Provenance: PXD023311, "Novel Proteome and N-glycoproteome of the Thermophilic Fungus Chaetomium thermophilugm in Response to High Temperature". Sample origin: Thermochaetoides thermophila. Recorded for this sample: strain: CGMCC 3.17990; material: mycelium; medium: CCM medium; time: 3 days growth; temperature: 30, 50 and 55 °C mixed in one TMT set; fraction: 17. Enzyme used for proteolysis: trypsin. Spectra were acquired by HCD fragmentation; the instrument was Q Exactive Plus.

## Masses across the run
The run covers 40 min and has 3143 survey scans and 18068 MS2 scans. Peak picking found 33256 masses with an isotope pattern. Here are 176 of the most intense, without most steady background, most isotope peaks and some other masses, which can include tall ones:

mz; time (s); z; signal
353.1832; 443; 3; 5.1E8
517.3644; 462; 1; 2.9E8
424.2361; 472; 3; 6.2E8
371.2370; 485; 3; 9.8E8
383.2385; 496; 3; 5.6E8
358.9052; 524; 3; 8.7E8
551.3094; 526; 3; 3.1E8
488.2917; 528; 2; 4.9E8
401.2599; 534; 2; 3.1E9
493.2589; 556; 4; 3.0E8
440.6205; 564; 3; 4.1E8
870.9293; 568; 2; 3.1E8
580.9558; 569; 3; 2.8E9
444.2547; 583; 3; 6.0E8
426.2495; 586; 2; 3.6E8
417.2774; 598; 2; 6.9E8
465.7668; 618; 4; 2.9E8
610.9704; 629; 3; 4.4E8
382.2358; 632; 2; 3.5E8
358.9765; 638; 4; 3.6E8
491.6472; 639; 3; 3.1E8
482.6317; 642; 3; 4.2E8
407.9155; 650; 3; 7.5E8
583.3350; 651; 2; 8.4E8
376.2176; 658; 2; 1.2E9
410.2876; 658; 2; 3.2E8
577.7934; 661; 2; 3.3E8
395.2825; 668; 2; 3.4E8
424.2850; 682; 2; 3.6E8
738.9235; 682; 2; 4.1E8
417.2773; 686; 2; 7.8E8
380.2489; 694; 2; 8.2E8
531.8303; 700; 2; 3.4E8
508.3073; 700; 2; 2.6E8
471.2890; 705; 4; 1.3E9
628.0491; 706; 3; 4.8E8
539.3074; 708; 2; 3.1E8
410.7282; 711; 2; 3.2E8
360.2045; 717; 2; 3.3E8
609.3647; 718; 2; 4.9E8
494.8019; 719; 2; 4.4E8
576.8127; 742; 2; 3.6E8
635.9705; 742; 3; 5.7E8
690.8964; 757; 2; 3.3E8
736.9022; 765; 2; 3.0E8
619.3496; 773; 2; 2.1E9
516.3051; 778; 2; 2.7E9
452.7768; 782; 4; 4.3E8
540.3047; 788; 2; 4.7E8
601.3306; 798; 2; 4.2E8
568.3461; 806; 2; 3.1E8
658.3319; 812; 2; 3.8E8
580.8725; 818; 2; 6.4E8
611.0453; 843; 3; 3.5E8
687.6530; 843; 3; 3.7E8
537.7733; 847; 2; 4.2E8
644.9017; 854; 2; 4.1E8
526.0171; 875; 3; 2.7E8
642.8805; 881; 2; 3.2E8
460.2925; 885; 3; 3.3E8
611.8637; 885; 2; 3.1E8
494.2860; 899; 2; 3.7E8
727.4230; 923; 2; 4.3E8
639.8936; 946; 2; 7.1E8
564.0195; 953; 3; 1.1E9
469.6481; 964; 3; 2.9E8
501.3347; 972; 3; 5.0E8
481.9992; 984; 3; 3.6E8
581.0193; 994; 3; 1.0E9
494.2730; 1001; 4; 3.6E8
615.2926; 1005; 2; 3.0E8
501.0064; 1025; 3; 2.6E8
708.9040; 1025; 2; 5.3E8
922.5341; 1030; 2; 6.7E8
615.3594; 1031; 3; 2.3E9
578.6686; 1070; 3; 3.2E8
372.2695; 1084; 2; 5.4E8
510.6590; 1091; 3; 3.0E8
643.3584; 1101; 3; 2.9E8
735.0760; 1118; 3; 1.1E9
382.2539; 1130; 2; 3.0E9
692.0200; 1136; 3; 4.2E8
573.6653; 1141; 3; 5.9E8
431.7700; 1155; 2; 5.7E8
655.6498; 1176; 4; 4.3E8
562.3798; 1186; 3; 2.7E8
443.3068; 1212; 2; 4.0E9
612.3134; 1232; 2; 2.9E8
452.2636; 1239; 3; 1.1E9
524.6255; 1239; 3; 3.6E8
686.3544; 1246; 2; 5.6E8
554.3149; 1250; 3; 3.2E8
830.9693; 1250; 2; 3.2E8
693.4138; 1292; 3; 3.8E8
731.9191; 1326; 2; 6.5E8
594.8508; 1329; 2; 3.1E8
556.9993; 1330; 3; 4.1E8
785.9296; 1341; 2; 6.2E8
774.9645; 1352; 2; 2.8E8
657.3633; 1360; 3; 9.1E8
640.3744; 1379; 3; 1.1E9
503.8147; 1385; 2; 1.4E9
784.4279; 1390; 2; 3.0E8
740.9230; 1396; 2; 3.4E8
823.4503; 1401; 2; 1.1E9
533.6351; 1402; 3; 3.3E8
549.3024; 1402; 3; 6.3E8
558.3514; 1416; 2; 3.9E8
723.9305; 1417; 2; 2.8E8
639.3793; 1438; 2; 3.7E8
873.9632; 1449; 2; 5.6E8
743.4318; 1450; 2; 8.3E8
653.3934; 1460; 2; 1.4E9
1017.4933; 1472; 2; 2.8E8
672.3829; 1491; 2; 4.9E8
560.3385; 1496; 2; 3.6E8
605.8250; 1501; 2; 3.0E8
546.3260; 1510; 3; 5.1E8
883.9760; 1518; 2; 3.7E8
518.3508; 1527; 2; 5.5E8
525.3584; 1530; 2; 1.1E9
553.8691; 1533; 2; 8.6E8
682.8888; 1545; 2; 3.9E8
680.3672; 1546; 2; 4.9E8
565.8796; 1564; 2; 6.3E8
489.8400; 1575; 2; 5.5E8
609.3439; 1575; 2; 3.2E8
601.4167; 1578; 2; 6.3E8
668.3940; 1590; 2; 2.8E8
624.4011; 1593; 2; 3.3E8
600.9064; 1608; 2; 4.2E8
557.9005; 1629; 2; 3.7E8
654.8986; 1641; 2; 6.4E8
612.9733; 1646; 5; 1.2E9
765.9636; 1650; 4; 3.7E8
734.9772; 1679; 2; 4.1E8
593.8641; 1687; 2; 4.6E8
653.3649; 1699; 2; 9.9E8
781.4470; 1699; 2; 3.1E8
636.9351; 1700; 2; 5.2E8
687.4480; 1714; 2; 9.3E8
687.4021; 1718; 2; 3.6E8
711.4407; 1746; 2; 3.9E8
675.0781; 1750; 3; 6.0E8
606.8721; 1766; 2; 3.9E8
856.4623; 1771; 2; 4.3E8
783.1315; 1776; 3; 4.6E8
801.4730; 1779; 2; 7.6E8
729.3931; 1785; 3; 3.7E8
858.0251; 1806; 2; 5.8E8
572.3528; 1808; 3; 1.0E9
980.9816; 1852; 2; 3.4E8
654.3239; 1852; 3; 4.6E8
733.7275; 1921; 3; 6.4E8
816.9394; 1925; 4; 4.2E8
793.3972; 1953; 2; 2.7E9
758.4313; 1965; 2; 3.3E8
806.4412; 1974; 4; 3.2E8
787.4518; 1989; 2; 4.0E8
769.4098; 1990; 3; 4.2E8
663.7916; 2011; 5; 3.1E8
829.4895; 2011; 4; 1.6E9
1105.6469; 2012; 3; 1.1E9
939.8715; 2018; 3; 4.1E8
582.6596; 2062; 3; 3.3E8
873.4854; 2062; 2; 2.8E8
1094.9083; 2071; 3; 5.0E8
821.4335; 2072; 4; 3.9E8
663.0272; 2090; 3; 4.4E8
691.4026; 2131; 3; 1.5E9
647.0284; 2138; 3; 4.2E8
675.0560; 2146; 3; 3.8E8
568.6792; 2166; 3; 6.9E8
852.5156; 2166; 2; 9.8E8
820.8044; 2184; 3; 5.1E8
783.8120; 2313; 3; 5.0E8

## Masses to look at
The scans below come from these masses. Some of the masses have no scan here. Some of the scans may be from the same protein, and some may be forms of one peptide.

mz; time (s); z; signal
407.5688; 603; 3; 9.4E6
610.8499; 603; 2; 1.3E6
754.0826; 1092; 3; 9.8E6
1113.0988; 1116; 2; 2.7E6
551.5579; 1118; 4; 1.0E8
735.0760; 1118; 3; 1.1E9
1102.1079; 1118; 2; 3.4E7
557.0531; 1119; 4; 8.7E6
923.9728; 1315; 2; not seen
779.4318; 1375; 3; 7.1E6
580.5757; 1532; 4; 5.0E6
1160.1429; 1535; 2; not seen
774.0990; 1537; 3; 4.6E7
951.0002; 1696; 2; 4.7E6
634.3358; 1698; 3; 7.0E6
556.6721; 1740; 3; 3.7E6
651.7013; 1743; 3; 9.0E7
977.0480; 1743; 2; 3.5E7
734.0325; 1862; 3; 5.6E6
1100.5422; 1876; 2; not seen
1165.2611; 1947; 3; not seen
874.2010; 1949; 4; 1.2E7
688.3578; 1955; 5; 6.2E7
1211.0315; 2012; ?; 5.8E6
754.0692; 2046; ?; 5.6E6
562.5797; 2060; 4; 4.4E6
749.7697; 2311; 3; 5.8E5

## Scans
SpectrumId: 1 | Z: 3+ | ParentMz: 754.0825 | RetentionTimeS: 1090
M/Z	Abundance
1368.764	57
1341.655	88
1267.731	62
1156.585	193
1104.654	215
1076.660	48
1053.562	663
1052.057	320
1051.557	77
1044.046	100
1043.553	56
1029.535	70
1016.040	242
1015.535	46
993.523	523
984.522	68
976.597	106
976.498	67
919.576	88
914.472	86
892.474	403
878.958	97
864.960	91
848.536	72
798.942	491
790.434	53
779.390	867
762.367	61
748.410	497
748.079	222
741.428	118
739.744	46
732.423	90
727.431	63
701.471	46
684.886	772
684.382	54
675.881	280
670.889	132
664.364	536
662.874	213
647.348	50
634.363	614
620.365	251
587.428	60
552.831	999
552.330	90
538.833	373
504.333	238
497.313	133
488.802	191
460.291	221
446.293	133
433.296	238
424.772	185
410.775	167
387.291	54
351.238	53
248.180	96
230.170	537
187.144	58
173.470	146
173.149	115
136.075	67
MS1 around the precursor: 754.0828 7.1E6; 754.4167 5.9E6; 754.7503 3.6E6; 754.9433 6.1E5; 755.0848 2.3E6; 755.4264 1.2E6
Match: no confident match

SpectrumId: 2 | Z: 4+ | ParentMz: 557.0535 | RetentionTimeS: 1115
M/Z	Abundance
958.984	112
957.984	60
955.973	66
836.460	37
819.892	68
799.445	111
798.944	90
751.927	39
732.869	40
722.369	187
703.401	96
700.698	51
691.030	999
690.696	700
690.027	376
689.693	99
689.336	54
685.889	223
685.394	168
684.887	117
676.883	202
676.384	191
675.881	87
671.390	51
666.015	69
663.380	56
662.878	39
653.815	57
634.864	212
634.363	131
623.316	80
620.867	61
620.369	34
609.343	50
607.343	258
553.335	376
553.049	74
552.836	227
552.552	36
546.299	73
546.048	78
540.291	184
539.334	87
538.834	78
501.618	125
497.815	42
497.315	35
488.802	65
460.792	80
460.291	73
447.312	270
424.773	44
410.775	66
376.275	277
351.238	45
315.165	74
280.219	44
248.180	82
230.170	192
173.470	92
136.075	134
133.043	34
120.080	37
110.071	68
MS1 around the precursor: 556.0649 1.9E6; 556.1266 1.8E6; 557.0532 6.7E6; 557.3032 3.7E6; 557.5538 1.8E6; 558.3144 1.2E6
Match: [+229.1629]-K[+229.1629]NFAGQYTIDC[+57.0215]AK[+229.1629] plus a sodium ion in place of a proton (+21.982 Da), site not determined, probability 90%
Source protein: Aspartic-type endopeptidase-like protein (CTHT_0016370, G0S288, Chaetomium thermophilum)
Fragment annotation: y1 (376.275); y2 (447.312); y3 (607.343); y9^2 (653.815); y10^2 (689.336); y12^2 (819.892); b2^2 (351.238); b3^2 (424.773); b4^2 (460.291); b5^2 (488.802); b6^2 (552.836); b7^2 (634.363); b8^2 (684.887); b8-18^2 (675.881); precursor-18^4 (552.552); F immonium (120.080); C(cam) immonium (133.043); Y immonium (136.075); whole tag (230.170); b4^2 iso1 (460.792); b8^2 iso1 (685.394)

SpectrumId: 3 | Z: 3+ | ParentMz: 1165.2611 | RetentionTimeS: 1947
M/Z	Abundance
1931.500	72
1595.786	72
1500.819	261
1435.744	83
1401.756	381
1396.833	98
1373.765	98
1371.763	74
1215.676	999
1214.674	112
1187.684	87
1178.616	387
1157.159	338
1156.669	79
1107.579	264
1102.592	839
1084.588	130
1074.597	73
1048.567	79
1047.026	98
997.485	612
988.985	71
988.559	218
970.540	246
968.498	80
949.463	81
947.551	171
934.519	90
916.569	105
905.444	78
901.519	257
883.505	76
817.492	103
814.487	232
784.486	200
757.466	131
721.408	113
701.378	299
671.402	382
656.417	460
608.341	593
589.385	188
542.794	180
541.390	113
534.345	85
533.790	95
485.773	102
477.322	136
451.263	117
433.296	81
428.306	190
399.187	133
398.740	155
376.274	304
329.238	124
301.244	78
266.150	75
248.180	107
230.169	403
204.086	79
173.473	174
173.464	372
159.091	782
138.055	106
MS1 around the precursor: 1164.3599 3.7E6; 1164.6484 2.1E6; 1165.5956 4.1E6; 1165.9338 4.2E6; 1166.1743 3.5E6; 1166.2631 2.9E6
Match: [+229.1629]-VVLDTGSSNLWVPSVDC[+57.0215]GSIAC[+57.0215]YLH[+57.0215]TK[+229.1629], probability 75%
Source protein: Aspartic-type endopeptidase-like protein (CTHT_0016370, G0S288, Chaetomium thermophilum), if the peptide is right
Fragment annotation: y1 (376.274); y2 (477.322); y3 (671.402); y4 (784.486); y5 (947.551); y6 (1107.579); y7 (1178.616); y10 (1435.744); y11 (1595.786); y13^2 (905.444); y15^2 (997.485); y16^2 (1047.026); b1 (329.238); b2 (428.306); b3 (541.390); b4 (656.417); b5 (757.466); b6 (814.487); b7 (901.519); b9 (1102.592); b10 (1215.676); b11 (1401.756); b12 (1500.819); b7-18 (883.505); b8-18 (970.540); b9-18 (1084.588); a1 (301.244); a9 (1074.597); a10 (1187.684); a11 (1373.765); int. PSVD (399.187); W immonium (159.091); whole tag (230.169)

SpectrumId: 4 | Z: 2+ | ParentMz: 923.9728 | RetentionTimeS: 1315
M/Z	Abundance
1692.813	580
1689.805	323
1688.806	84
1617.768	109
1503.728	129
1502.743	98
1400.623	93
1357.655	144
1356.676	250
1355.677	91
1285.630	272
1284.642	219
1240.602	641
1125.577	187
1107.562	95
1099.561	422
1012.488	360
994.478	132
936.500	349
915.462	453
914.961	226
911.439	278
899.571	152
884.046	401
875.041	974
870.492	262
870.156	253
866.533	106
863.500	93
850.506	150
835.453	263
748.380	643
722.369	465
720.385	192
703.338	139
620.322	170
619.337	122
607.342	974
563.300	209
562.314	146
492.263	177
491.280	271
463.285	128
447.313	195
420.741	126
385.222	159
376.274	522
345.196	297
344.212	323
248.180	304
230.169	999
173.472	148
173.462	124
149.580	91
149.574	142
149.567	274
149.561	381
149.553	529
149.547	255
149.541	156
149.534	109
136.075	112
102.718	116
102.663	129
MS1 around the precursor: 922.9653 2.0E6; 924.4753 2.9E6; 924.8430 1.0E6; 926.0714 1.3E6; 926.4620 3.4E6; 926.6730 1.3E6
Relative to scan 2, this peptide measures about 378.25 Da lighter. Shared peaks include that scan's y1, y2 and y3.
Match: [+229.1629]-N[+0.9840]FAGQYTIDC[+57.0215]AK[+229.1629], probability 98%
Source protein: Aspartic-type endopeptidase-like protein (CTHT_0016370, G0S288, Chaetomium thermophilum)
Fragment annotation: y1 (376.274); y2 (447.313); y3 (607.342); y4 (722.369); y5 (835.453); y6 (936.500); y7 (1099.561); y9 (1284.642); y10 (1355.677); y11 (1502.743); b1 (345.196); b2 (492.263); b3 (563.300); b4 (620.322); b5 (748.380); b6 (911.439); b7 (1012.488); b8 (1125.577); b9 (1240.602); b10 (1400.623); b7-18 (994.478); b8-18 (1107.562); a5 (720.385); precursor-18^2 (914.961); precursor-17^2 (915.462); Y immonium (136.075); whole tag (230.169)

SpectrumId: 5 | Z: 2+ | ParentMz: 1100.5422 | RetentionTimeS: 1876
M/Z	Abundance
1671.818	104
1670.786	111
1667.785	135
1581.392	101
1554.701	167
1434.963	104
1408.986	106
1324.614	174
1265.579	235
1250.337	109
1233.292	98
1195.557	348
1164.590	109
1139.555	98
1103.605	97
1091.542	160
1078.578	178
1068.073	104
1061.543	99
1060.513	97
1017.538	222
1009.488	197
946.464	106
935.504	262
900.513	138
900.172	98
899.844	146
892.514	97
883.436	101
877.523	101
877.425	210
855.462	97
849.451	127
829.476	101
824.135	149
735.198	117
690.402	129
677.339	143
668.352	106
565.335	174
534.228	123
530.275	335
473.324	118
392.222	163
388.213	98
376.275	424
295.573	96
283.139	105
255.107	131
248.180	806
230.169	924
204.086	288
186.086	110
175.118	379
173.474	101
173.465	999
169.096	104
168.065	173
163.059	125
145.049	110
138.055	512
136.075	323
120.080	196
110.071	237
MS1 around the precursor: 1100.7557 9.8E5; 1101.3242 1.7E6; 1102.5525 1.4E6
Match: [+229.1629]-GQDFAEATSEPGLAFAFGR, probability 90%
Source protein: Aspartic-type endopeptidase-like protein (CTHT_0016370, G0S288, Chaetomium thermophilum)
Fragment annotation: y1 (175.118); y6 (668.352); y9 (935.504); y16 (1670.786); b3 (530.275); b4 (677.339); b6 (877.425); b10 (1265.579); precursor-18^2 (1091.542); F immonium (120.080); whole tag (230.169)

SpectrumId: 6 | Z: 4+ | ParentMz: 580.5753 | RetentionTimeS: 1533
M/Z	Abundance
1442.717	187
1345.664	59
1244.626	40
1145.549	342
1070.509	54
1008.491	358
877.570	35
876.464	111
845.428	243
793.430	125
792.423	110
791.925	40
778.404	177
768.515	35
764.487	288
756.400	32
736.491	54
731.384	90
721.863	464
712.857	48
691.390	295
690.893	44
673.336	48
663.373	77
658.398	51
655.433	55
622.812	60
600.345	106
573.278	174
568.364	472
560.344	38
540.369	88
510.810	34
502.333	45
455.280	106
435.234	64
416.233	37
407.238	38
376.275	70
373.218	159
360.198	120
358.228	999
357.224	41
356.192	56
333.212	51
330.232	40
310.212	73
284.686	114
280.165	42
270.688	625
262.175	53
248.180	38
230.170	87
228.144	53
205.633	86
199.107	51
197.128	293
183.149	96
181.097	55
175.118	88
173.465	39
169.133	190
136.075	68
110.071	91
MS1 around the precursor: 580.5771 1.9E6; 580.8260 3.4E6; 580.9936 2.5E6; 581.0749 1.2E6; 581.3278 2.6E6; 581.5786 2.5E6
Match: [+229.1629]-QPIPVLPTVHYNMGGIPTR, probability 99%
Source protein: Succinate dehydrogenase [ubiquinone] flavoprotein subunit, mitochondrial (CTHT_0057970, G0SCP6, Chaetomium thermophilum)
Fragment annotation: y1 (175.118); y3 (373.218); y6 (600.345); y7 (731.384); y8 (845.428); y9 (1008.491); y10 (1145.549); y10^2 (573.278); y11 (1244.626); y11^2 (622.812); y12 (1345.664); y12^2 (673.336); y13 (1442.717); y13^2 (721.863); y14^2 (778.404); y16^2 (876.464); b1 (358.228); b2 (455.280); b3 (568.364); b5 (764.487); b6 (877.570); y3-17 (356.192); y13-18^2 (712.857); a1 (330.232); a3 (540.369); a5 (736.491); int. PV-28 (169.133); int. PT-18 (181.097); int. PV (197.128); int. PT (199.107); int. IPV (310.212); int. PTVH (435.234); H immonium (110.071); Y immonium (136.075); whole tag (230.170)

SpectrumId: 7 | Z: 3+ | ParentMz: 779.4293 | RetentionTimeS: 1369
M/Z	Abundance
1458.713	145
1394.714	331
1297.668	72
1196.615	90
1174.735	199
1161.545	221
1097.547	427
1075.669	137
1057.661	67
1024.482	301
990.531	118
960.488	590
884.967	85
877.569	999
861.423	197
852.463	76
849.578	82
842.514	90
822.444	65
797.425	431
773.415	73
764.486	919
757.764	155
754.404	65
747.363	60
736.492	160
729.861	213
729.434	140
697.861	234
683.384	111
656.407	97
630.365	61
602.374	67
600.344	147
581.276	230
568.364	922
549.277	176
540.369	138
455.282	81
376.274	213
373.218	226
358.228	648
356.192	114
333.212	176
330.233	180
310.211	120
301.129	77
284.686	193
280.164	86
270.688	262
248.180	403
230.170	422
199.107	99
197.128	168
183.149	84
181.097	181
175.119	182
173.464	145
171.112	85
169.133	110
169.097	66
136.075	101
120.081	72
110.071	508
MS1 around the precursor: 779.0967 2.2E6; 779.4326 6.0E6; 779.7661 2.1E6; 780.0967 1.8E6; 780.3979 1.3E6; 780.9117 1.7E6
Match: [+229.1629]-QPIPVLPTVHYNM[+15.9949]GGIPTR isolated at M+1, probability 99%
Source protein: Succinate dehydrogenase [ubiquinone] flavoprotein subunit, mitochondrial (CTHT_0057970, G0SCP6, Chaetomium thermophilum)
Fragment annotation: y1 (175.119); y3 (373.218); y6 (600.344); y8 (861.423); y9 (1024.482); y10 (1161.545); y10^2 (581.276); y13 (1458.713); y13^2 (729.861); b1 (358.228); b2 (455.282); b3 (568.364); b5 (764.486); b6 (877.569); b8 (1075.669); b9 (1174.735); b10^2 (656.407); y3-17 (356.192); y7-64 (683.384); y8-64 (797.425); y9-64 (960.488); y10-64 (1097.547); y10-64^2 (549.277); y11-64 (1196.615); y12-64 (1297.668); y13-64 (1394.714); y13-64^2 (697.861); b8-18 (1057.661); a1 (330.233); a3 (540.369); a5 (736.492); a6 (849.578); precursor-64^3 (757.764); precursor-17^3 (773.415); int. PV-28 (169.133); int. GI (171.112); int. PT-18 (181.097); int. PV (197.128); int. PT (199.107); int. HY (301.129); int. IPV (310.211); H immonium (110.071); Y immonium (136.075); whole tag (230.170)

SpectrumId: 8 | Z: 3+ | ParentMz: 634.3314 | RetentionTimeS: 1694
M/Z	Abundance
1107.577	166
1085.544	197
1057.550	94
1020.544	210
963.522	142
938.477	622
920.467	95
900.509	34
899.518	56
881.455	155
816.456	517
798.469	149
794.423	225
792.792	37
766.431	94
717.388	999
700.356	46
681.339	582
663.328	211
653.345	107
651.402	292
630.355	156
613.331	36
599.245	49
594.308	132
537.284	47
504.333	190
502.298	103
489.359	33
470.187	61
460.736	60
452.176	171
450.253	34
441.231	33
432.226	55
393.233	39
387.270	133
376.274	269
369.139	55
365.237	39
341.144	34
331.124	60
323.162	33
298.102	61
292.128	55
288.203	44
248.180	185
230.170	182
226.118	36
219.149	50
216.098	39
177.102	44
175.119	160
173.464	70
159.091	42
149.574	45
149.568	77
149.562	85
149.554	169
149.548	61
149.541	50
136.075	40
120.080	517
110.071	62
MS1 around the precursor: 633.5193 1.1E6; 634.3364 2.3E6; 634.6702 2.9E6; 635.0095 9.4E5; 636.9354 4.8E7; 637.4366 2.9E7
Match: [+229.1629]-YGSGSLSGFVSQDVLR, probability 90%
Source protein: Aspartic-type endopeptidase-like protein (CTHT_0016370, G0S288, Chaetomium thermophilum)
Fragment annotation: y1 (175.119); y2 (288.203); y3 (387.270); y4 (502.298); y5 (630.355); y6 (717.388); y7 (816.456); y8 (963.522); y9 (1020.544); y10 (1107.577); b1 (393.233); b2 (450.253); b3 (537.284); b4 (594.308); b5 (681.339); b6 (794.423); b7 (881.455); b8 (938.477); b9 (1085.544); y5-17 (613.331); y6-17 (700.356); b5-18 (663.328); b8-18 (920.467); a1 (365.237); a5 (653.345); a6 (766.431); a9 (1057.550); int. SQ (216.098); int. SGF (292.128); int. SQD (331.124); F immonium (120.080); Y immonium (136.075); whole tag (230.170)

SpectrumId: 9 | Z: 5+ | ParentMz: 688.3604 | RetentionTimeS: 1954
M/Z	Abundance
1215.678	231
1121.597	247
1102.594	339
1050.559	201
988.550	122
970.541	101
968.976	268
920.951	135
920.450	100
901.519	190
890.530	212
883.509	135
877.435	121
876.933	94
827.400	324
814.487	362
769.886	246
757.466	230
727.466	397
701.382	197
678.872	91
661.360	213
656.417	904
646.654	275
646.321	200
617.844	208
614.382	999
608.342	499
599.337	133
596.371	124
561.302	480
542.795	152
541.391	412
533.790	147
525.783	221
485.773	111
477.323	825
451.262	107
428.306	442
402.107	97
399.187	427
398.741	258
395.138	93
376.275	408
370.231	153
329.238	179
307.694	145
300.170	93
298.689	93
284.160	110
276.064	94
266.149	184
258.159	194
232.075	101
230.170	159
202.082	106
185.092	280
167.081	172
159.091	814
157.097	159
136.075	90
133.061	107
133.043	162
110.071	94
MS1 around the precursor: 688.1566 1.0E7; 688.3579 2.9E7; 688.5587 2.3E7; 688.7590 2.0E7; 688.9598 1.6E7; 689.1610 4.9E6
Match: [+229.1629]-VVLDTGSSNLWVPSVDC[+57.0215]GSIAC[+57.0215]YLHTK[+229.1629] isolated at M+1, probability 99%
Source protein: Aspartic-type endopeptidase-like protein (CTHT_0016370, G0S288, Chaetomium thermophilum)
Fragment annotation: y1 (376.275); y2 (477.323); y3 (614.382); y3^2 (307.694); y4 (727.466); y5 (890.530); y6 (1050.559); y6^2 (525.783); y7 (1121.597); y7^2 (561.302); y8^2 (617.844); y9^2 (661.360); y11^2 (769.886); y12^2 (827.400); y13^2 (876.933); y14^2 (920.450); y15^2 (968.976); y15^3 (646.321); b1 (329.238); b2 (428.306); b3 (541.391); b4 (656.417); b5 (757.466); b6 (814.487); b7 (901.519); b8 (988.550); b9 (1102.594); b10 (1215.678); y3-18 (596.371); y3-18^2 (298.689); b7-18 (883.509); b8-18 (970.541); int. PS-28 (157.097); int. PS-18 (167.081); int. PS (185.092); int. SN (202.082); int. AC[+57.0215] (232.075); int. VPS-18 (266.149); int. DC[+57.0215] (276.064); int. VPS (284.160); int. LW (300.170); int. AC[+57.0215]Y (395.138); int. PSVD (399.187); H immonium (110.071); C(cam) immonium (133.043); Y immonium (136.075); W immonium (159.091); whole tag (230.170); y15^3 iso1 (646.654); y13^2 iso1 (877.435); y14^2 iso1 (920.951)

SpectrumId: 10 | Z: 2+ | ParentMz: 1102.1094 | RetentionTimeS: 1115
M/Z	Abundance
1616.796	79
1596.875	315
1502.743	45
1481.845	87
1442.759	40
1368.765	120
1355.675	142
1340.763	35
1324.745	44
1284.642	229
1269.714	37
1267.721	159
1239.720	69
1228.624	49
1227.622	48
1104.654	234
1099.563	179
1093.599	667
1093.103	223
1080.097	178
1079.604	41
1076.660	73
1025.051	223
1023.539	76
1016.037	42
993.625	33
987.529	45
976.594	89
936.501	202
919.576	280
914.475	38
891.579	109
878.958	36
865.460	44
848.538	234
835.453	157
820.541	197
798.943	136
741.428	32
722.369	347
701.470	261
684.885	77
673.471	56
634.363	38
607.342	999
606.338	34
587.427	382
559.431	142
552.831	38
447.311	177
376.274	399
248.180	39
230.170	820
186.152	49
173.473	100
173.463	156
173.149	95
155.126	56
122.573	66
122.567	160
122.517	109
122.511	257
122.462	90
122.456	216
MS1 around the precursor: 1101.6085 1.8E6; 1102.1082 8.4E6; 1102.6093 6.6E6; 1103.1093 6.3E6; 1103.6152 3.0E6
Against scan 2, the neutral mass is about 21.98 Da lighter. The peaks in common include that scan's b6^2, b7^2, b8^2, y1, y2 and y3.
Match: [+229.1629]-K[+229.1629]NFAGQYTIDC[+57.0215]AK[+229.1629], probability 99%
Source protein: Aspartic-type endopeptidase-like protein (CTHT_0016370, G0S288, Chaetomium thermophilum)
Fragment annotation: y1 (376.274); y2 (447.311); y3 (607.342); y4 (722.369); y5 (835.453); y6 (936.501); y7 (1099.563); y8 (1227.622); y9 (1284.642); y10 (1355.675); y11 (1502.743); y12 (1616.796); b1 (587.427); b2 (701.470); b3 (848.538); b4 (919.576); b5 (976.594); b6 (1104.654); b6^2 (552.831); b7 (1267.721); b7^2 (634.363); b8 (1368.765); b8^2 (684.885); b9 (1481.845); b9^2 (741.428); b10 (1596.875); b10^2 (798.943); b11^2 (878.958); b12^2 (914.475); a1 (559.431); a2 (673.471); a3 (820.541); a4 (891.579); a6 (1076.660); a7 (1239.720); a8 (1340.763); precursor-18^2 (1093.103); precursor-17^2 (1093.599); whole tag (230.170); y8 iso1 (1228.624)

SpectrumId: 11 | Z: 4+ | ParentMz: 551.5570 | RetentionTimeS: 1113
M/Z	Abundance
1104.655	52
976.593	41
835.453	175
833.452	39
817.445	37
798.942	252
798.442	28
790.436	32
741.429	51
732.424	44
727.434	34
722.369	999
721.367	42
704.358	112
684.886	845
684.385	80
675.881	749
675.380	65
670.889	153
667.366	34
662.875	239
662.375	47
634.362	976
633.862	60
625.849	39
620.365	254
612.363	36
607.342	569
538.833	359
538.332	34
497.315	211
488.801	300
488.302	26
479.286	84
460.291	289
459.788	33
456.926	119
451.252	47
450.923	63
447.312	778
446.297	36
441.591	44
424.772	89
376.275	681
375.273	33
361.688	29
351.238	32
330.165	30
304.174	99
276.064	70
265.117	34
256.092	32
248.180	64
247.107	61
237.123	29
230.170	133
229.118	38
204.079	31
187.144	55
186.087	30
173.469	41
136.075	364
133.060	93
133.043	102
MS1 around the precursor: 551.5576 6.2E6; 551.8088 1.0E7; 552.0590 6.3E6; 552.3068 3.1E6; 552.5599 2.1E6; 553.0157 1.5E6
The same neutral mass as scan 10, in a different charge state and at about the same time. Shared peaks include scan 10's b8^2, b9^2, b10^2, y1, y2, y3, y4 and y5.
Match: [+229.1629]-K[+229.1629]NFAGQYTIDC[+57.0215]AK[+229.1629], probability 99%
Source protein: Aspartic-type endopeptidase-like protein (CTHT_0016370, G0S288, Chaetomium thermophilum)
Fragment annotation: y1 (376.275); y2 (447.312); y3 (607.342); y3^2 (304.174); y4 (722.369); y4^2 (361.688); y5 (835.453); b2^2 (351.238); b3^2 (424.772); b4^2 (460.291); b5 (976.593); b5^2 (488.801); b6 (1104.655); b7^2 (634.362); b8^2 (684.886); b9^2 (741.429); b10^2 (798.942); y4-18 (704.358); y5-18 (817.445); b7-17^2 (625.849); b8-18^2 (675.881); b9-18^2 (732.424); int. GQ (186.087); int. ID (229.118); int. YT-28 (237.123); int. YT-18 (247.107); int. YT (265.117); int. DC[+57.0215] (276.064); int. TID (330.165); C(cam) immonium (133.043); Y immonium (136.075); whole tag (230.170)

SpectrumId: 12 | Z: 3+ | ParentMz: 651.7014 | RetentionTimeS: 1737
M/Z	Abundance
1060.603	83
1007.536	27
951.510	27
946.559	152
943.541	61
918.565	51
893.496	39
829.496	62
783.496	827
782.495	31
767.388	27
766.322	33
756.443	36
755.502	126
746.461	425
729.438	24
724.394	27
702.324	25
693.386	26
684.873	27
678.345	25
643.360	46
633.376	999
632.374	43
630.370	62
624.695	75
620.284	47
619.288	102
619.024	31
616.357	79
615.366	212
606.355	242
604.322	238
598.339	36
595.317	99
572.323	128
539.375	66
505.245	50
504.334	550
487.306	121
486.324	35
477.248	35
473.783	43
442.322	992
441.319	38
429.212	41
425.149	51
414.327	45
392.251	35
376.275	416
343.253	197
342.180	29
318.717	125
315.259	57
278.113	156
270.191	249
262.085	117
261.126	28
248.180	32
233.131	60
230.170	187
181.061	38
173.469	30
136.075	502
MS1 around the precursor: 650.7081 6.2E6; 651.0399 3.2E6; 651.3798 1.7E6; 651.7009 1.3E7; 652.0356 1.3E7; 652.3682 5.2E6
Match: [+229.1629]-IVPPFYNM[+15.9949]IEQK[+229.1629], probability 99%
Source protein: Aspartic-type endopeptidase-like protein (CTHT_0016370, G0S288, Chaetomium thermophilum)
Fragment annotation: y1 (376.275); y2 (504.334); y3 (633.376); y4 (746.461); y5 (893.496); y6 (1007.536); b1 (343.253); b2 (442.322); b3 (539.375); b5 (783.496); b6 (946.559); b7 (1060.603); y2-18 (486.324); y2-17 (487.306); y3-18 (615.366); y4-17 (729.438); y5-64 (829.496); y6-64 (943.541); a1 (315.259); a2 (414.327); a5 (755.502); a6 (918.565); precursor-64^3 (630.370); int. M[+15.9949]I-28 (233.131); int. M[+15.9949]I (261.126); int. NM[+15.9949] (262.085); int. YN (278.113); int. PPF (342.180); int. YNM[+15.9949] (425.149); int. PPFY (505.245); int. PPFYN (619.288); int. PPFYNM[+15.9949] (766.322); Y immonium (136.075); whole tag (230.170)

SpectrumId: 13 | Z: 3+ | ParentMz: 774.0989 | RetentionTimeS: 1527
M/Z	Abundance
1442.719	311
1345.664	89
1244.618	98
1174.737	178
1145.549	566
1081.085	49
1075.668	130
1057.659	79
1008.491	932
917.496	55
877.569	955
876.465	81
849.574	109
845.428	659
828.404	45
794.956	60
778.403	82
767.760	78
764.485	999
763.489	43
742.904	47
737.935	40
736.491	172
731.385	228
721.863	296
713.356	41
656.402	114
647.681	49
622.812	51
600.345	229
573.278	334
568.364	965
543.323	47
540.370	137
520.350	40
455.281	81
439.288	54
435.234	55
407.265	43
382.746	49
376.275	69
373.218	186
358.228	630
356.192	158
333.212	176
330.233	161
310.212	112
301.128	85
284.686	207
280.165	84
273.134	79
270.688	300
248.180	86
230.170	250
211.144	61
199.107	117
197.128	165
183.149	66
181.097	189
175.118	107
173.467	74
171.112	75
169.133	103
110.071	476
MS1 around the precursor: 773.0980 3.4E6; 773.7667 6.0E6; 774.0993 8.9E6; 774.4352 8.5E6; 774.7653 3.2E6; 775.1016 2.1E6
Match: [+229.1629]-QPIPVLPTVHYNMGGIPTR isolated at M+1, probability 99%
Source protein: Succinate dehydrogenase [ubiquinone] flavoprotein subunit, mitochondrial (CTHT_0057970, G0SCP6, Chaetomium thermophilum)
Fragment annotation: y1 (175.118); y3 (373.218); y5 (543.323); y6 (600.345); y7 (731.385); y8 (845.428); y9 (1008.491); y10 (1145.549); y10^2 (573.278); y11 (1244.618); y11^2 (622.812); y12 (1345.664); y13 (1442.719); y13^2 (721.863); y14^2 (778.403); y16^2 (876.465); b1 (358.228); b2 (455.281); b3 (568.364); b5 (764.485); b6 (877.569); b8 (1075.668); b9 (1174.737); b10^2 (656.402); b11^2 (737.935); b12^2 (794.956); b15^2 (917.496); y3-17 (356.192); y8-17 (828.404); y13-17^2 (713.356); b8-18 (1057.659); a1 (330.233); a3 (540.370); a5 (736.491); a6 (849.574); precursor-18^3 (767.760); int. PV-28 (169.133); int. GI (171.112); int. PT-18 (181.097); int. PI-28 (183.149); int. PV (197.128); int. PT (199.107); int. PI (211.144); int. HY-28 (273.134); int. HY (301.128); int. IPV (310.212); int. PIPV (407.265); int. PTVH (435.234); int. PIPVL (520.350); H immonium (110.071); whole tag (230.170)

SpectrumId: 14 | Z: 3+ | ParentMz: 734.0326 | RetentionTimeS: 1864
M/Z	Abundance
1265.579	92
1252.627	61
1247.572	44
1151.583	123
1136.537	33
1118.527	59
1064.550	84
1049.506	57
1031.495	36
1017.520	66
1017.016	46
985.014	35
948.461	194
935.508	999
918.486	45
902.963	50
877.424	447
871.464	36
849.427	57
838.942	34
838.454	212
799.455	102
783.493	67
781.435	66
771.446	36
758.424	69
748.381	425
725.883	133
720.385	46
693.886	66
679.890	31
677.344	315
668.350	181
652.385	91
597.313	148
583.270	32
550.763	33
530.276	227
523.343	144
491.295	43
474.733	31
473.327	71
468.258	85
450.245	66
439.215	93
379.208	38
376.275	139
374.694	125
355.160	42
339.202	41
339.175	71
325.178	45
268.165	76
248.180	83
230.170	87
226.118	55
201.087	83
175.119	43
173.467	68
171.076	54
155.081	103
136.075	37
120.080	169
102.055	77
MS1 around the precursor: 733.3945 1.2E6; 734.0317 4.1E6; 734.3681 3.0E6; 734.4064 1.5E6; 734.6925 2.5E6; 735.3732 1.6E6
Same neutral mass as scan 5, at another charge and at about the same time. The peaks in common include that scan's b3, b4, b6, b10, y1, y6 and y9.
Match: [+229.1629]-GQDFAEATSEPGLAFAFGR, probability 99%
Source protein: Aspartic-type endopeptidase-like protein (CTHT_0016370, G0S288, Chaetomium thermophilum)
Fragment annotation: y1 (175.119); y3 (379.208); y4 (450.245); y5 (597.313); y6 (668.350); y7 (781.435); y8 (838.454); y9 (935.508); y9^2 (468.258); y10 (1064.550); y11 (1151.583); y12 (1252.627); b3 (530.276); b4 (677.344); b5 (748.381); b6 (877.424); b7 (948.461); b8 (1049.506); b9 (1136.537); b10 (1265.579); y9-17 (918.486); b8-18 (1031.495); b9-18 (1118.527); b10-18 (1247.572); a5 (720.385); a6 (849.427); int. PG (155.081); int. AE (201.087); int. PGL (268.165); int. PGLA (339.202); E immonium (102.055); F immonium (120.080); whole tag (230.170)

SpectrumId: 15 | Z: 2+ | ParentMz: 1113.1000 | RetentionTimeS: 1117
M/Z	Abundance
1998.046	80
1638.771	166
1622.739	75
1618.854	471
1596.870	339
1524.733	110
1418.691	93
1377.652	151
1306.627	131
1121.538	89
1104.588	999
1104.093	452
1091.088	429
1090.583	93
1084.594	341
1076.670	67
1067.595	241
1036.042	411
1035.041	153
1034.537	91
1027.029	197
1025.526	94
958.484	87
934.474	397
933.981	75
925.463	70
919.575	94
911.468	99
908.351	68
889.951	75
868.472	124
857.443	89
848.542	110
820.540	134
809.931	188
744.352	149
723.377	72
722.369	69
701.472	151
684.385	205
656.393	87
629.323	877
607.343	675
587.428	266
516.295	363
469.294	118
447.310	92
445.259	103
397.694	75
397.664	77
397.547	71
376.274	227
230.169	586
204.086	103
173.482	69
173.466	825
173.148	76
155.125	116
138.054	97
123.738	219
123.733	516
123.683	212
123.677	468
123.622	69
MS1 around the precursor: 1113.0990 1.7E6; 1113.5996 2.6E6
The same neutral mass as scan 2, at another charge and at about the same time. The peaks in common include scan 2's y1, y2 and y3.
Match: [+229.1629]-K[+229.1629]NFAGQYTIDC[+57.0215]AK[+229.1629] with a sodium ion in place of a proton (+21.982 Da) (unlocalised), probability 90%
Source protein: Aspartic-type endopeptidase-like protein (CTHT_0016370, G0S288, Chaetomium thermophilum)
Fragment annotation: y1 (376.274); y2 (447.310); y3 (607.343); y4 (744.352); y5 (857.443); y6 (958.484); y7 (1121.538); y9 (1306.627); y10 (1377.652); y11 (1524.733); y12 (1638.771); b1 (587.428); b2 (701.472); b3 (848.542); b4 (919.575); b10 (1618.854); b10^2 (809.931); b11^2 (889.951); b12^2 (925.463); a3 (820.540); precursor-18^2 (1104.093); precursor-17^2 (1104.588); whole tag (230.169)

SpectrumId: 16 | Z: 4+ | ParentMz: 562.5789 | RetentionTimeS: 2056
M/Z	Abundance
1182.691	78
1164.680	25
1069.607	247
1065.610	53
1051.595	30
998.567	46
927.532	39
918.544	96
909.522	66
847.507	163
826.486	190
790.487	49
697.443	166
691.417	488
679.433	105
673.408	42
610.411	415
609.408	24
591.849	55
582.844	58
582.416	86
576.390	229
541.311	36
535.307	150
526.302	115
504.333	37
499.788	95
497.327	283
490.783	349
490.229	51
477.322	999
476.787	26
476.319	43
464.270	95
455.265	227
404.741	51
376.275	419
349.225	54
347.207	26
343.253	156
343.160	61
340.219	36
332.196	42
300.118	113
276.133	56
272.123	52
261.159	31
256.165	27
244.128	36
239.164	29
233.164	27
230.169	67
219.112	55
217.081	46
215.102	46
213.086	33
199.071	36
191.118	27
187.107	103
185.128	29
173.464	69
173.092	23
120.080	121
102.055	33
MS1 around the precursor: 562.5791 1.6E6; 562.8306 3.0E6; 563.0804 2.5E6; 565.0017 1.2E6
Match: [+229.1629]-LPGISETAAIFAGVDVTK[+229.1629], probability 99%
Source protein: Succinate dehydrogenase [ubiquinone] flavoprotein subunit, mitochondrial (CTHT_0057970, G0SCP6, Chaetomium thermophilum)
Fragment annotation: y1 (376.275); y2 (477.322); y2^2 (239.164); y3 (576.390); y4 (691.417); y5 (790.487); y6 (847.507); y7 (918.544); y8 (1065.610); b1 (343.253); b3 (497.327); b4 (610.411); b5 (697.443); b6 (826.486); b7 (927.532); b8 (998.567); b9 (1069.607); b10 (1182.691); y4-18 (673.408); b5-18 (679.433); b7-18 (909.522); b9-18 (1051.595); b10-18 (1164.680); a4 (582.416); int. TA (173.092); int. AI (185.128); int. VD-28 (187.107); int. FA-28 (191.118); int. SE-18 (199.071); int. VD (215.102); int. SE (217.081); int. FA (219.112); int. IF-28 (233.164); int. TAA (244.128); int. AAI (256.165); int. IF (261.159); int. GVD (272.123); int. FAG (276.133); int. AIF (332.196); int. AGVD (343.160); E immonium (102.055); F immonium (120.080); whole tag (230.169)

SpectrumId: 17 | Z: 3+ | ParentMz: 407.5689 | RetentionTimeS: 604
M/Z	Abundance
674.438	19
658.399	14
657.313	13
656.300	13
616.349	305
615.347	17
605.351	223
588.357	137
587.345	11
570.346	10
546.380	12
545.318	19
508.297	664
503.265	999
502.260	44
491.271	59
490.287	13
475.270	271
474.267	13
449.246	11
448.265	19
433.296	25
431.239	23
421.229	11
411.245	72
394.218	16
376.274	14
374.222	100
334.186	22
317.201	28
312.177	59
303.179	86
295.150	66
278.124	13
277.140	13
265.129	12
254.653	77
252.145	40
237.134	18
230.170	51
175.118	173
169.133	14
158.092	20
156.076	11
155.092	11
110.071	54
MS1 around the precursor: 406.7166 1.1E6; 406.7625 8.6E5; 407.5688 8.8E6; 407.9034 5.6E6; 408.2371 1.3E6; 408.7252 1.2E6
Match: [+229.1629]-SGELPPVHR, probability 99%
Source protein: Uncharacterized protein (CTHT_0001660, G0RZ45, Chaetomium thermophilum)
Fragment annotation: y1 (175.118); y2 (312.177); y3 (411.245); y4 (508.297); y4^2 (254.653); y5 (605.351); y5^2 (303.179); b1 (317.201); b2 (374.222); b3 (503.265); b4 (616.349); y1-17 (158.092); y2-17 (295.150); y3-17 (394.218); y4-18 (490.287); y4-17 (491.271); a3 (475.270); a4 (588.357); int. VH (237.134); int. PVH (334.186); int. PPVH (431.239); H immonium (110.071); whole tag (230.170)

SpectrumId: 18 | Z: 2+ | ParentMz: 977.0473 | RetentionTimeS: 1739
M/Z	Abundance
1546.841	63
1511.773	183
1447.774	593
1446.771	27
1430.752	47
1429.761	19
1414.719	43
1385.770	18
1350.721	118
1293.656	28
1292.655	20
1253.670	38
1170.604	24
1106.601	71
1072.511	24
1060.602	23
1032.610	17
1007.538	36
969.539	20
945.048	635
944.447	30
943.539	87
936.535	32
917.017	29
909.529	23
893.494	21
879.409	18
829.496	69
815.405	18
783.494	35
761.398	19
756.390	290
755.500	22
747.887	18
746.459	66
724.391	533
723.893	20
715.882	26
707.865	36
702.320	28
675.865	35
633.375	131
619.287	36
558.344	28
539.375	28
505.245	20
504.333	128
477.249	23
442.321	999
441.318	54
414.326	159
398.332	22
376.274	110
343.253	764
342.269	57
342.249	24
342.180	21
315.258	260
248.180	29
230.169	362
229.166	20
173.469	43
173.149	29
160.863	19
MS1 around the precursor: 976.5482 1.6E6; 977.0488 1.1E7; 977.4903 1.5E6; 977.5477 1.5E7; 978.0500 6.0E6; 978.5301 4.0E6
Same neutral mass as scan 12, in a different charge state and at about the same time. Shared peaks include that scan's b5, b7, y1, y2, y3, y4, y5 and y6.
Match: [+229.1629]-IVPPFYNM[+15.9949]IEQK[+229.1629], probability 99%
Source protein: Aspartic-type endopeptidase-like protein (CTHT_0016370, G0S288, Chaetomium thermophilum)
Fragment annotation: y1 (376.274); y2 (504.333); y3 (633.375); y4 (746.459); y5 (893.494); y6 (1007.538); y7 (1170.604); y9 (1414.719); y9^2 (707.865); y10 (1511.773); y10^2 (756.390); b1 (343.253); b2 (442.321); b3 (539.375); b5 (783.494); b7 (1060.602); y5-64 (829.496); y6-64 (943.539); y7-64 (1106.601); y8-64 (1253.670); y9-64 (1350.721); y9-64^2 (675.865); y10-64 (1447.774); y10-64^2 (724.391); y11-64 (1546.841); b10-64 (1385.770); a1 (315.258); a2 (414.326); a5 (755.500); a7 (1032.610); precursor-64^2 (945.048); int. PPF (342.180); int. PPFY (505.245); int. PPFYN (619.287); whole tag (230.169)

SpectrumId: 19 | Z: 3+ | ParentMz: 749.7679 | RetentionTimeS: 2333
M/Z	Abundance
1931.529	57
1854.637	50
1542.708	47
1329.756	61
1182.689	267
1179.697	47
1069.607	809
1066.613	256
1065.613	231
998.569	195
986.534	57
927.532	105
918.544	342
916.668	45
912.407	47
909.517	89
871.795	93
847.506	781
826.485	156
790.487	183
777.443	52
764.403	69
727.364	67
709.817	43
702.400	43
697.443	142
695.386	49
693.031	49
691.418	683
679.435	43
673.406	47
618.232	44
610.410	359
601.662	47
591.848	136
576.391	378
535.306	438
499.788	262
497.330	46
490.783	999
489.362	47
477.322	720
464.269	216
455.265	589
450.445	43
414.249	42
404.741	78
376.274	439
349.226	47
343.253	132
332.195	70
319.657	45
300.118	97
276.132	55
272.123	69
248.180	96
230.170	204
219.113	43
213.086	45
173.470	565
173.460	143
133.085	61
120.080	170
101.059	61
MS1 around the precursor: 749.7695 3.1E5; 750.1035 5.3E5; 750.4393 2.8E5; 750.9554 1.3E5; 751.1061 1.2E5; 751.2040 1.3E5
Same neutral mass as scan 16, at another charge, but 5 min later. The peaks in common include that scan's y1, y2, y3, y4, y5, y6, y7 and y8.
Match: [+229.1629]-LPGISETAAIFAGVDVTK[+229.1629], probability 99%
Source protein: Succinate dehydrogenase [ubiquinone] flavoprotein subunit, mitochondrial (CTHT_0057970, G0SCP6, Chaetomium thermophilum)
Fragment annotation: y1 (376.274); y2 (477.322); y3 (576.391); y4 (691.418); y5 (790.487); y6 (847.506); y7 (918.544); y8 (1065.613); b1 (343.253); b3 (497.330); b4 (610.410); b5 (697.443); b6 (826.485); b7 (927.532); b8 (998.569); b9 (1069.607); b10 (1182.689); b11 (1329.756); y4-18 (673.406); y12-18^2 (702.400); b5-18 (679.435); b7-18 (909.517); int. FA (219.113); int. GVD (272.123); int. FAG (276.132); int. AIF (332.195); F immonium (120.080); whole tag (230.170); y8 iso1 (1066.613)

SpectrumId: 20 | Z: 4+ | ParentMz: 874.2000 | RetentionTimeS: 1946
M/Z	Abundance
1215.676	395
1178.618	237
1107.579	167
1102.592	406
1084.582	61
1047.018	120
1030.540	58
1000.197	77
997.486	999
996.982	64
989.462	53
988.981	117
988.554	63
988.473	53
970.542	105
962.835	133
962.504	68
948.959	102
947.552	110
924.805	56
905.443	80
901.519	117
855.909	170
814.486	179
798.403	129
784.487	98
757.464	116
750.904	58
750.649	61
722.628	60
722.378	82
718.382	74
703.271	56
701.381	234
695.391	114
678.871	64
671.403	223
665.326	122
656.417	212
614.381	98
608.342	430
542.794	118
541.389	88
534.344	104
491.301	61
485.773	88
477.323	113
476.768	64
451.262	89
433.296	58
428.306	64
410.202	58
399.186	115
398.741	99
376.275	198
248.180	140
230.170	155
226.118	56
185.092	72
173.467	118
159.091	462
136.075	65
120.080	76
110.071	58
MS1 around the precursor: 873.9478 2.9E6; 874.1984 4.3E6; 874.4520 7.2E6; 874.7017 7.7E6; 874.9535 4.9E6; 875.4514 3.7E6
Match: [+229.1629]-VVLDTGSSNLWVPSVDC[+57.0215]GSIAC[+57.0215]YLH[+57.0215]TK[+229.1629], probability 75%
Source protein: Aspartic-type endopeptidase-like protein (CTHT_0016370, G0S288, Chaetomium thermophilum), if the peptide is right
Fragment annotation: y1 (376.275); y2 (477.323); y3 (671.403); y4 (784.487); y5 (947.552); y6 (1107.579); y7 (1178.618); y10^2 (718.382); y11^2 (798.403); y12^2 (855.909); y13^2 (905.443); y14^2 (948.959); y15^2 (997.486); y15^3 (665.326); y16^2 (1047.018); b2 (428.306); b3 (541.389); b4 (656.417); b5 (757.464); b6 (814.486); b7 (901.519); b8 (988.554); b9 (1102.592); b10 (1215.676); y15-18^2 (988.473); y15-17^2 (988.981); b8-18 (970.542); b9-18 (1084.582); int. PS (185.092); int. PSVD (399.186); H immonium (110.071); Y immonium (136.075); W immonium (159.091); whole tag (230.170)

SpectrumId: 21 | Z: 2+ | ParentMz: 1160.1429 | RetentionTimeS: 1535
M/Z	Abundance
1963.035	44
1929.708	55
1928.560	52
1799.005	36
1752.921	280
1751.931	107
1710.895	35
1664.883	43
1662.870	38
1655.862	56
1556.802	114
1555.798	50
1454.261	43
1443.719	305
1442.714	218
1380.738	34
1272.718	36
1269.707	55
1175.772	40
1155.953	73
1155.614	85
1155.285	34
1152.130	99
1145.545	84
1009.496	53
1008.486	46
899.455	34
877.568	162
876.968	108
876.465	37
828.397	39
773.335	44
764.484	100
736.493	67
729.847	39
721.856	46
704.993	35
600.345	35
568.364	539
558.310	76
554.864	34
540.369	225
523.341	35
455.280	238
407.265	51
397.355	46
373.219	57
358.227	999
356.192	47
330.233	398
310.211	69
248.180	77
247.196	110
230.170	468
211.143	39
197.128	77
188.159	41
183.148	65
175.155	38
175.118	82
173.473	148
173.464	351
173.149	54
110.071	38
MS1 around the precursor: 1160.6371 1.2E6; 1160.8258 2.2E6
The same neutral mass as scan 6, in a different charge state and at about the same time. The peaks in common include that scan's y1, y3, y6, y9, y10, y13, y13^2 and y16^2.
Match: [+229.1629]-QPIPVLPTVHYNMGGIPTR, probability 99%
Source protein: Succinate dehydrogenase [ubiquinone] flavoprotein subunit, mitochondrial (CTHT_0057970, G0SCP6, Chaetomium thermophilum)
Fragment annotation: y1 (175.118); y3 (373.219); y6 (600.345); y9 (1008.486); y10 (1145.545); y13 (1442.714); y13^2 (721.856); y14 (1555.798); y16 (1751.931); y16^2 (876.465); b1 (358.227); b2 (455.280); b3 (568.364); b5 (764.484); b6 (877.568); y3-17 (356.192); y8-17 (828.397); a1 (330.233); a3 (540.369); a5 (736.493); int. PI-28 (183.148); int. PV (197.128); int. PI (211.143); int. IPV (310.211); int. PIPV (407.265); H immonium (110.071); whole tag (230.170); y9 iso1 (1009.496); y13 iso1 (1443.719)

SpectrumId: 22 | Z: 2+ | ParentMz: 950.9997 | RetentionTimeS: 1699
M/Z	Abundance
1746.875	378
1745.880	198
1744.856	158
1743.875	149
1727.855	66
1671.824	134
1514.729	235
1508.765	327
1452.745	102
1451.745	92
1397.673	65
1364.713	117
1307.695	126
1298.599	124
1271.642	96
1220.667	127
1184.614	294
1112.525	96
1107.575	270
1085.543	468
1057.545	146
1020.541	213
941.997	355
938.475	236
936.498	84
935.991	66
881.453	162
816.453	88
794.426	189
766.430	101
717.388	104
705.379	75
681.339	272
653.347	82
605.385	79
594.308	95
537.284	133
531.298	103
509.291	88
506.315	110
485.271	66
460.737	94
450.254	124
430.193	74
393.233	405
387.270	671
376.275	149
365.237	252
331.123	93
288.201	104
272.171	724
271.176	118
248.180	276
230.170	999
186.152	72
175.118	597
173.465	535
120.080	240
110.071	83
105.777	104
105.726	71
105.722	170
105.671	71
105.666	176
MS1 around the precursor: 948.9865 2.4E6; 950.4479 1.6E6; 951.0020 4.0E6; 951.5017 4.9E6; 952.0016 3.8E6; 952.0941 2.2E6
The same neutral mass as scan 8, in a different charge state and at about the same time. Recurring here: that scan's b9, y1, y2, y3, y6, y7, y9 and y10.
Match: [+229.1629]-YGSGSLSGFVSQDVLR, probability 99%
Source protein: Aspartic-type endopeptidase-like protein (CTHT_0016370, G0S288, Chaetomium thermophilum)
Fragment annotation: y1 (175.118); y2 (288.201); y3 (387.270); y6 (717.388); y7 (816.453); y9 (1020.541); y10 (1107.575); y11 (1220.667); y12 (1307.695); y13 (1364.713); y14 (1451.745); y15 (1508.765); b1 (393.233); b2 (450.254); b3 (537.284); b4 (594.308); b5 (681.339); b6 (794.426); b7 (881.453); b8 (938.475); b9 (1085.543); b10 (1184.614); b11 (1271.642); b13 (1514.729); y2-17 (271.176); y4-17 (485.271); a1 (365.237); a3 (509.291); a5 (653.347); a6 (766.430); a9 (1057.545); precursor-18^2 (941.997); int. SQD (331.123); int. VSQD (430.193); F immonium (120.080); whole tag (230.170); y14 iso1 (1452.745)

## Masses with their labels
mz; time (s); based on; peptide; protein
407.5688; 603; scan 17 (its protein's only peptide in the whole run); [+229.1629]-SGELPPVHR; Uncharacterized protein (G0RZ45) (rests on one peptide)
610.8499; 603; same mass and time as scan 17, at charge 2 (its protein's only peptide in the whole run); [+229.1629]-SGELPPVHR; Uncharacterized protein (G0RZ45) (rests on one peptide)
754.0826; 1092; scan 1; unlabelled; -
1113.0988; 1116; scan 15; [+229.1629]-K[+229.1629]NFAGQYTIDC[+57.0215]AK[+229.1629] with a sodium ion in place of a proton (+21.982 Da); the site is not settled; Aspartic-type endopeptidase-like protein (G0S288)
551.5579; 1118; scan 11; [+229.1629]-K[+229.1629]NFAGQYTIDC[+57.0215]AK[+229.1629]; Aspartic-type endopeptidase-like protein (G0S288)
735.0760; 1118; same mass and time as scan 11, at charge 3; [+229.1629]-K[+229.1629]NFAGQYTIDC[+57.0215]AK[+229.1629]; Aspartic-type endopeptidase-like protein (G0S288)
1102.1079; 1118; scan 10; [+229.1629]-K[+229.1629]NFAGQYTIDC[+57.0215]AK[+229.1629]; Aspartic-type endopeptidase-like protein (G0S288)
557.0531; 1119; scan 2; [+229.1629]-K[+229.1629]NFAGQYTIDC[+57.0215]AK[+229.1629] + a sodium ion in place of a proton (+21.982 Da) (site open); Aspartic-type endopeptidase-like protein (G0S288)
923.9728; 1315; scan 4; [+229.1629]-N[+0.9840]FAGQYTIDC[+57.0215]AK[+229.1629]; Aspartic-type endopeptidase-like protein (G0S288)
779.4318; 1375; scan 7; [+229.1629]-QPIPVLPTVHYNM[+15.9949]GGIPTR isolated at M+1; Succinate dehydrogenase [ubiquinone] flavoprotein subunit, mitochondrial (G0SCP6)
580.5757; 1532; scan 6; [+229.1629]-QPIPVLPTVHYNMGGIPTR; Succinate dehydrogenase [ubiquinone] flavoprotein subunit, mitochondrial (G0SCP6)
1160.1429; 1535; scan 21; [+229.1629]-QPIPVLPTVHYNMGGIPTR; Succinate dehydrogenase [ubiquinone] flavoprotein subunit, mitochondrial (G0SCP6)
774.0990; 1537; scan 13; [+229.1629]-QPIPVLPTVHYNMGGIPTR isolated at M+1; Succinate dehydrogenase [ubiquinone] flavoprotein subunit, mitochondrial (G0SCP6)
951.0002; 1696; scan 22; [+229.1629]-YGSGSLSGFVSQDVLR; Aspartic-type endopeptidase-like protein (G0S288)
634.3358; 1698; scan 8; [+229.1629]-YGSGSLSGFVSQDVLR; Aspartic-type endopeptidase-like protein (G0S288)
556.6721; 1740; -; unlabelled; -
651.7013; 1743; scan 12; [+229.1629]-IVPPFYNM[+15.9949]IEQK[+229.1629]; Aspartic-type endopeptidase-like protein (G0S288)
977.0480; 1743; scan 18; [+229.1629]-IVPPFYNM[+15.9949]IEQK[+229.1629]; Aspartic-type endopeptidase-like protein (G0S288)
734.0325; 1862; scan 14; [+229.1629]-GQDFAEATSEPGLAFAFGR; Aspartic-type endopeptidase-like protein (G0S288)
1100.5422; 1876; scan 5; [+229.1629]-GQDFAEATSEPGLAFAFGR; Aspartic-type endopeptidase-like protein (G0S288)
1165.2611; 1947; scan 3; [+229.1629]-VVLDTGSSNLWVPSVDC[+57.0215]GSIAC[+57.0215]YLH[+57.0215]TK[+229.1629] (uncertain); Aspartic-type endopeptidase-like protein (G0S288), if the peptide is right
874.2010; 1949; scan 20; [+229.1629]-VVLDTGSSNLWVPSVDC[+57.0215]GSIAC[+57.0215]YLH[+57.0215]TK[+229.1629] (uncertain); Aspartic-type endopeptidase-like protein (G0S288), if the peptide is right
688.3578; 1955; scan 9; [+229.1629]-VVLDTGSSNLWVPSVDC[+57.0215]GSIAC[+57.0215]YLHTK[+229.1629] isolated at M+1; Aspartic-type endopeptidase-like protein (G0S288)
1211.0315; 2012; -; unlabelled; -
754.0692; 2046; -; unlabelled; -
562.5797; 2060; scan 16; [+229.1629]-LPGISETAAIFAGVDVTK[+229.1629]; Succinate dehydrogenase [ubiquinone] flavoprotein subunit, mitochondrial (G0SCP6)
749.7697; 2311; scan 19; [+229.1629]-LPGISETAAIFAGVDVTK[+229.1629]; Succinate dehydrogenase [ubiquinone] flavoprotein subunit, mitochondrial (G0SCP6)

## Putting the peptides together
- Scans 2, 4, 5, 8, 9, 10, 11, 12, 14, 15, 18 and 22: 6 peptides of Aspartic-type endopeptidase-like protein (CTHT_0016370, G0S288, Chaetomium thermophilum). These scans cover residues 101-127, 147-162, 170-188, 205-216 and 309-321 of its 396 residues. Scans 3 and 20 may belong here too.
- Scans 6, 7, 13, 16, 19 and 21: 2 peptides of Succinate dehydrogenase [ubiquinone] flavoprotein subunit, mitochondrial (CTHT_0057970, G0SCP6, Chaetomium thermophilum). These scans cover residues 381-417 of its 649 residues.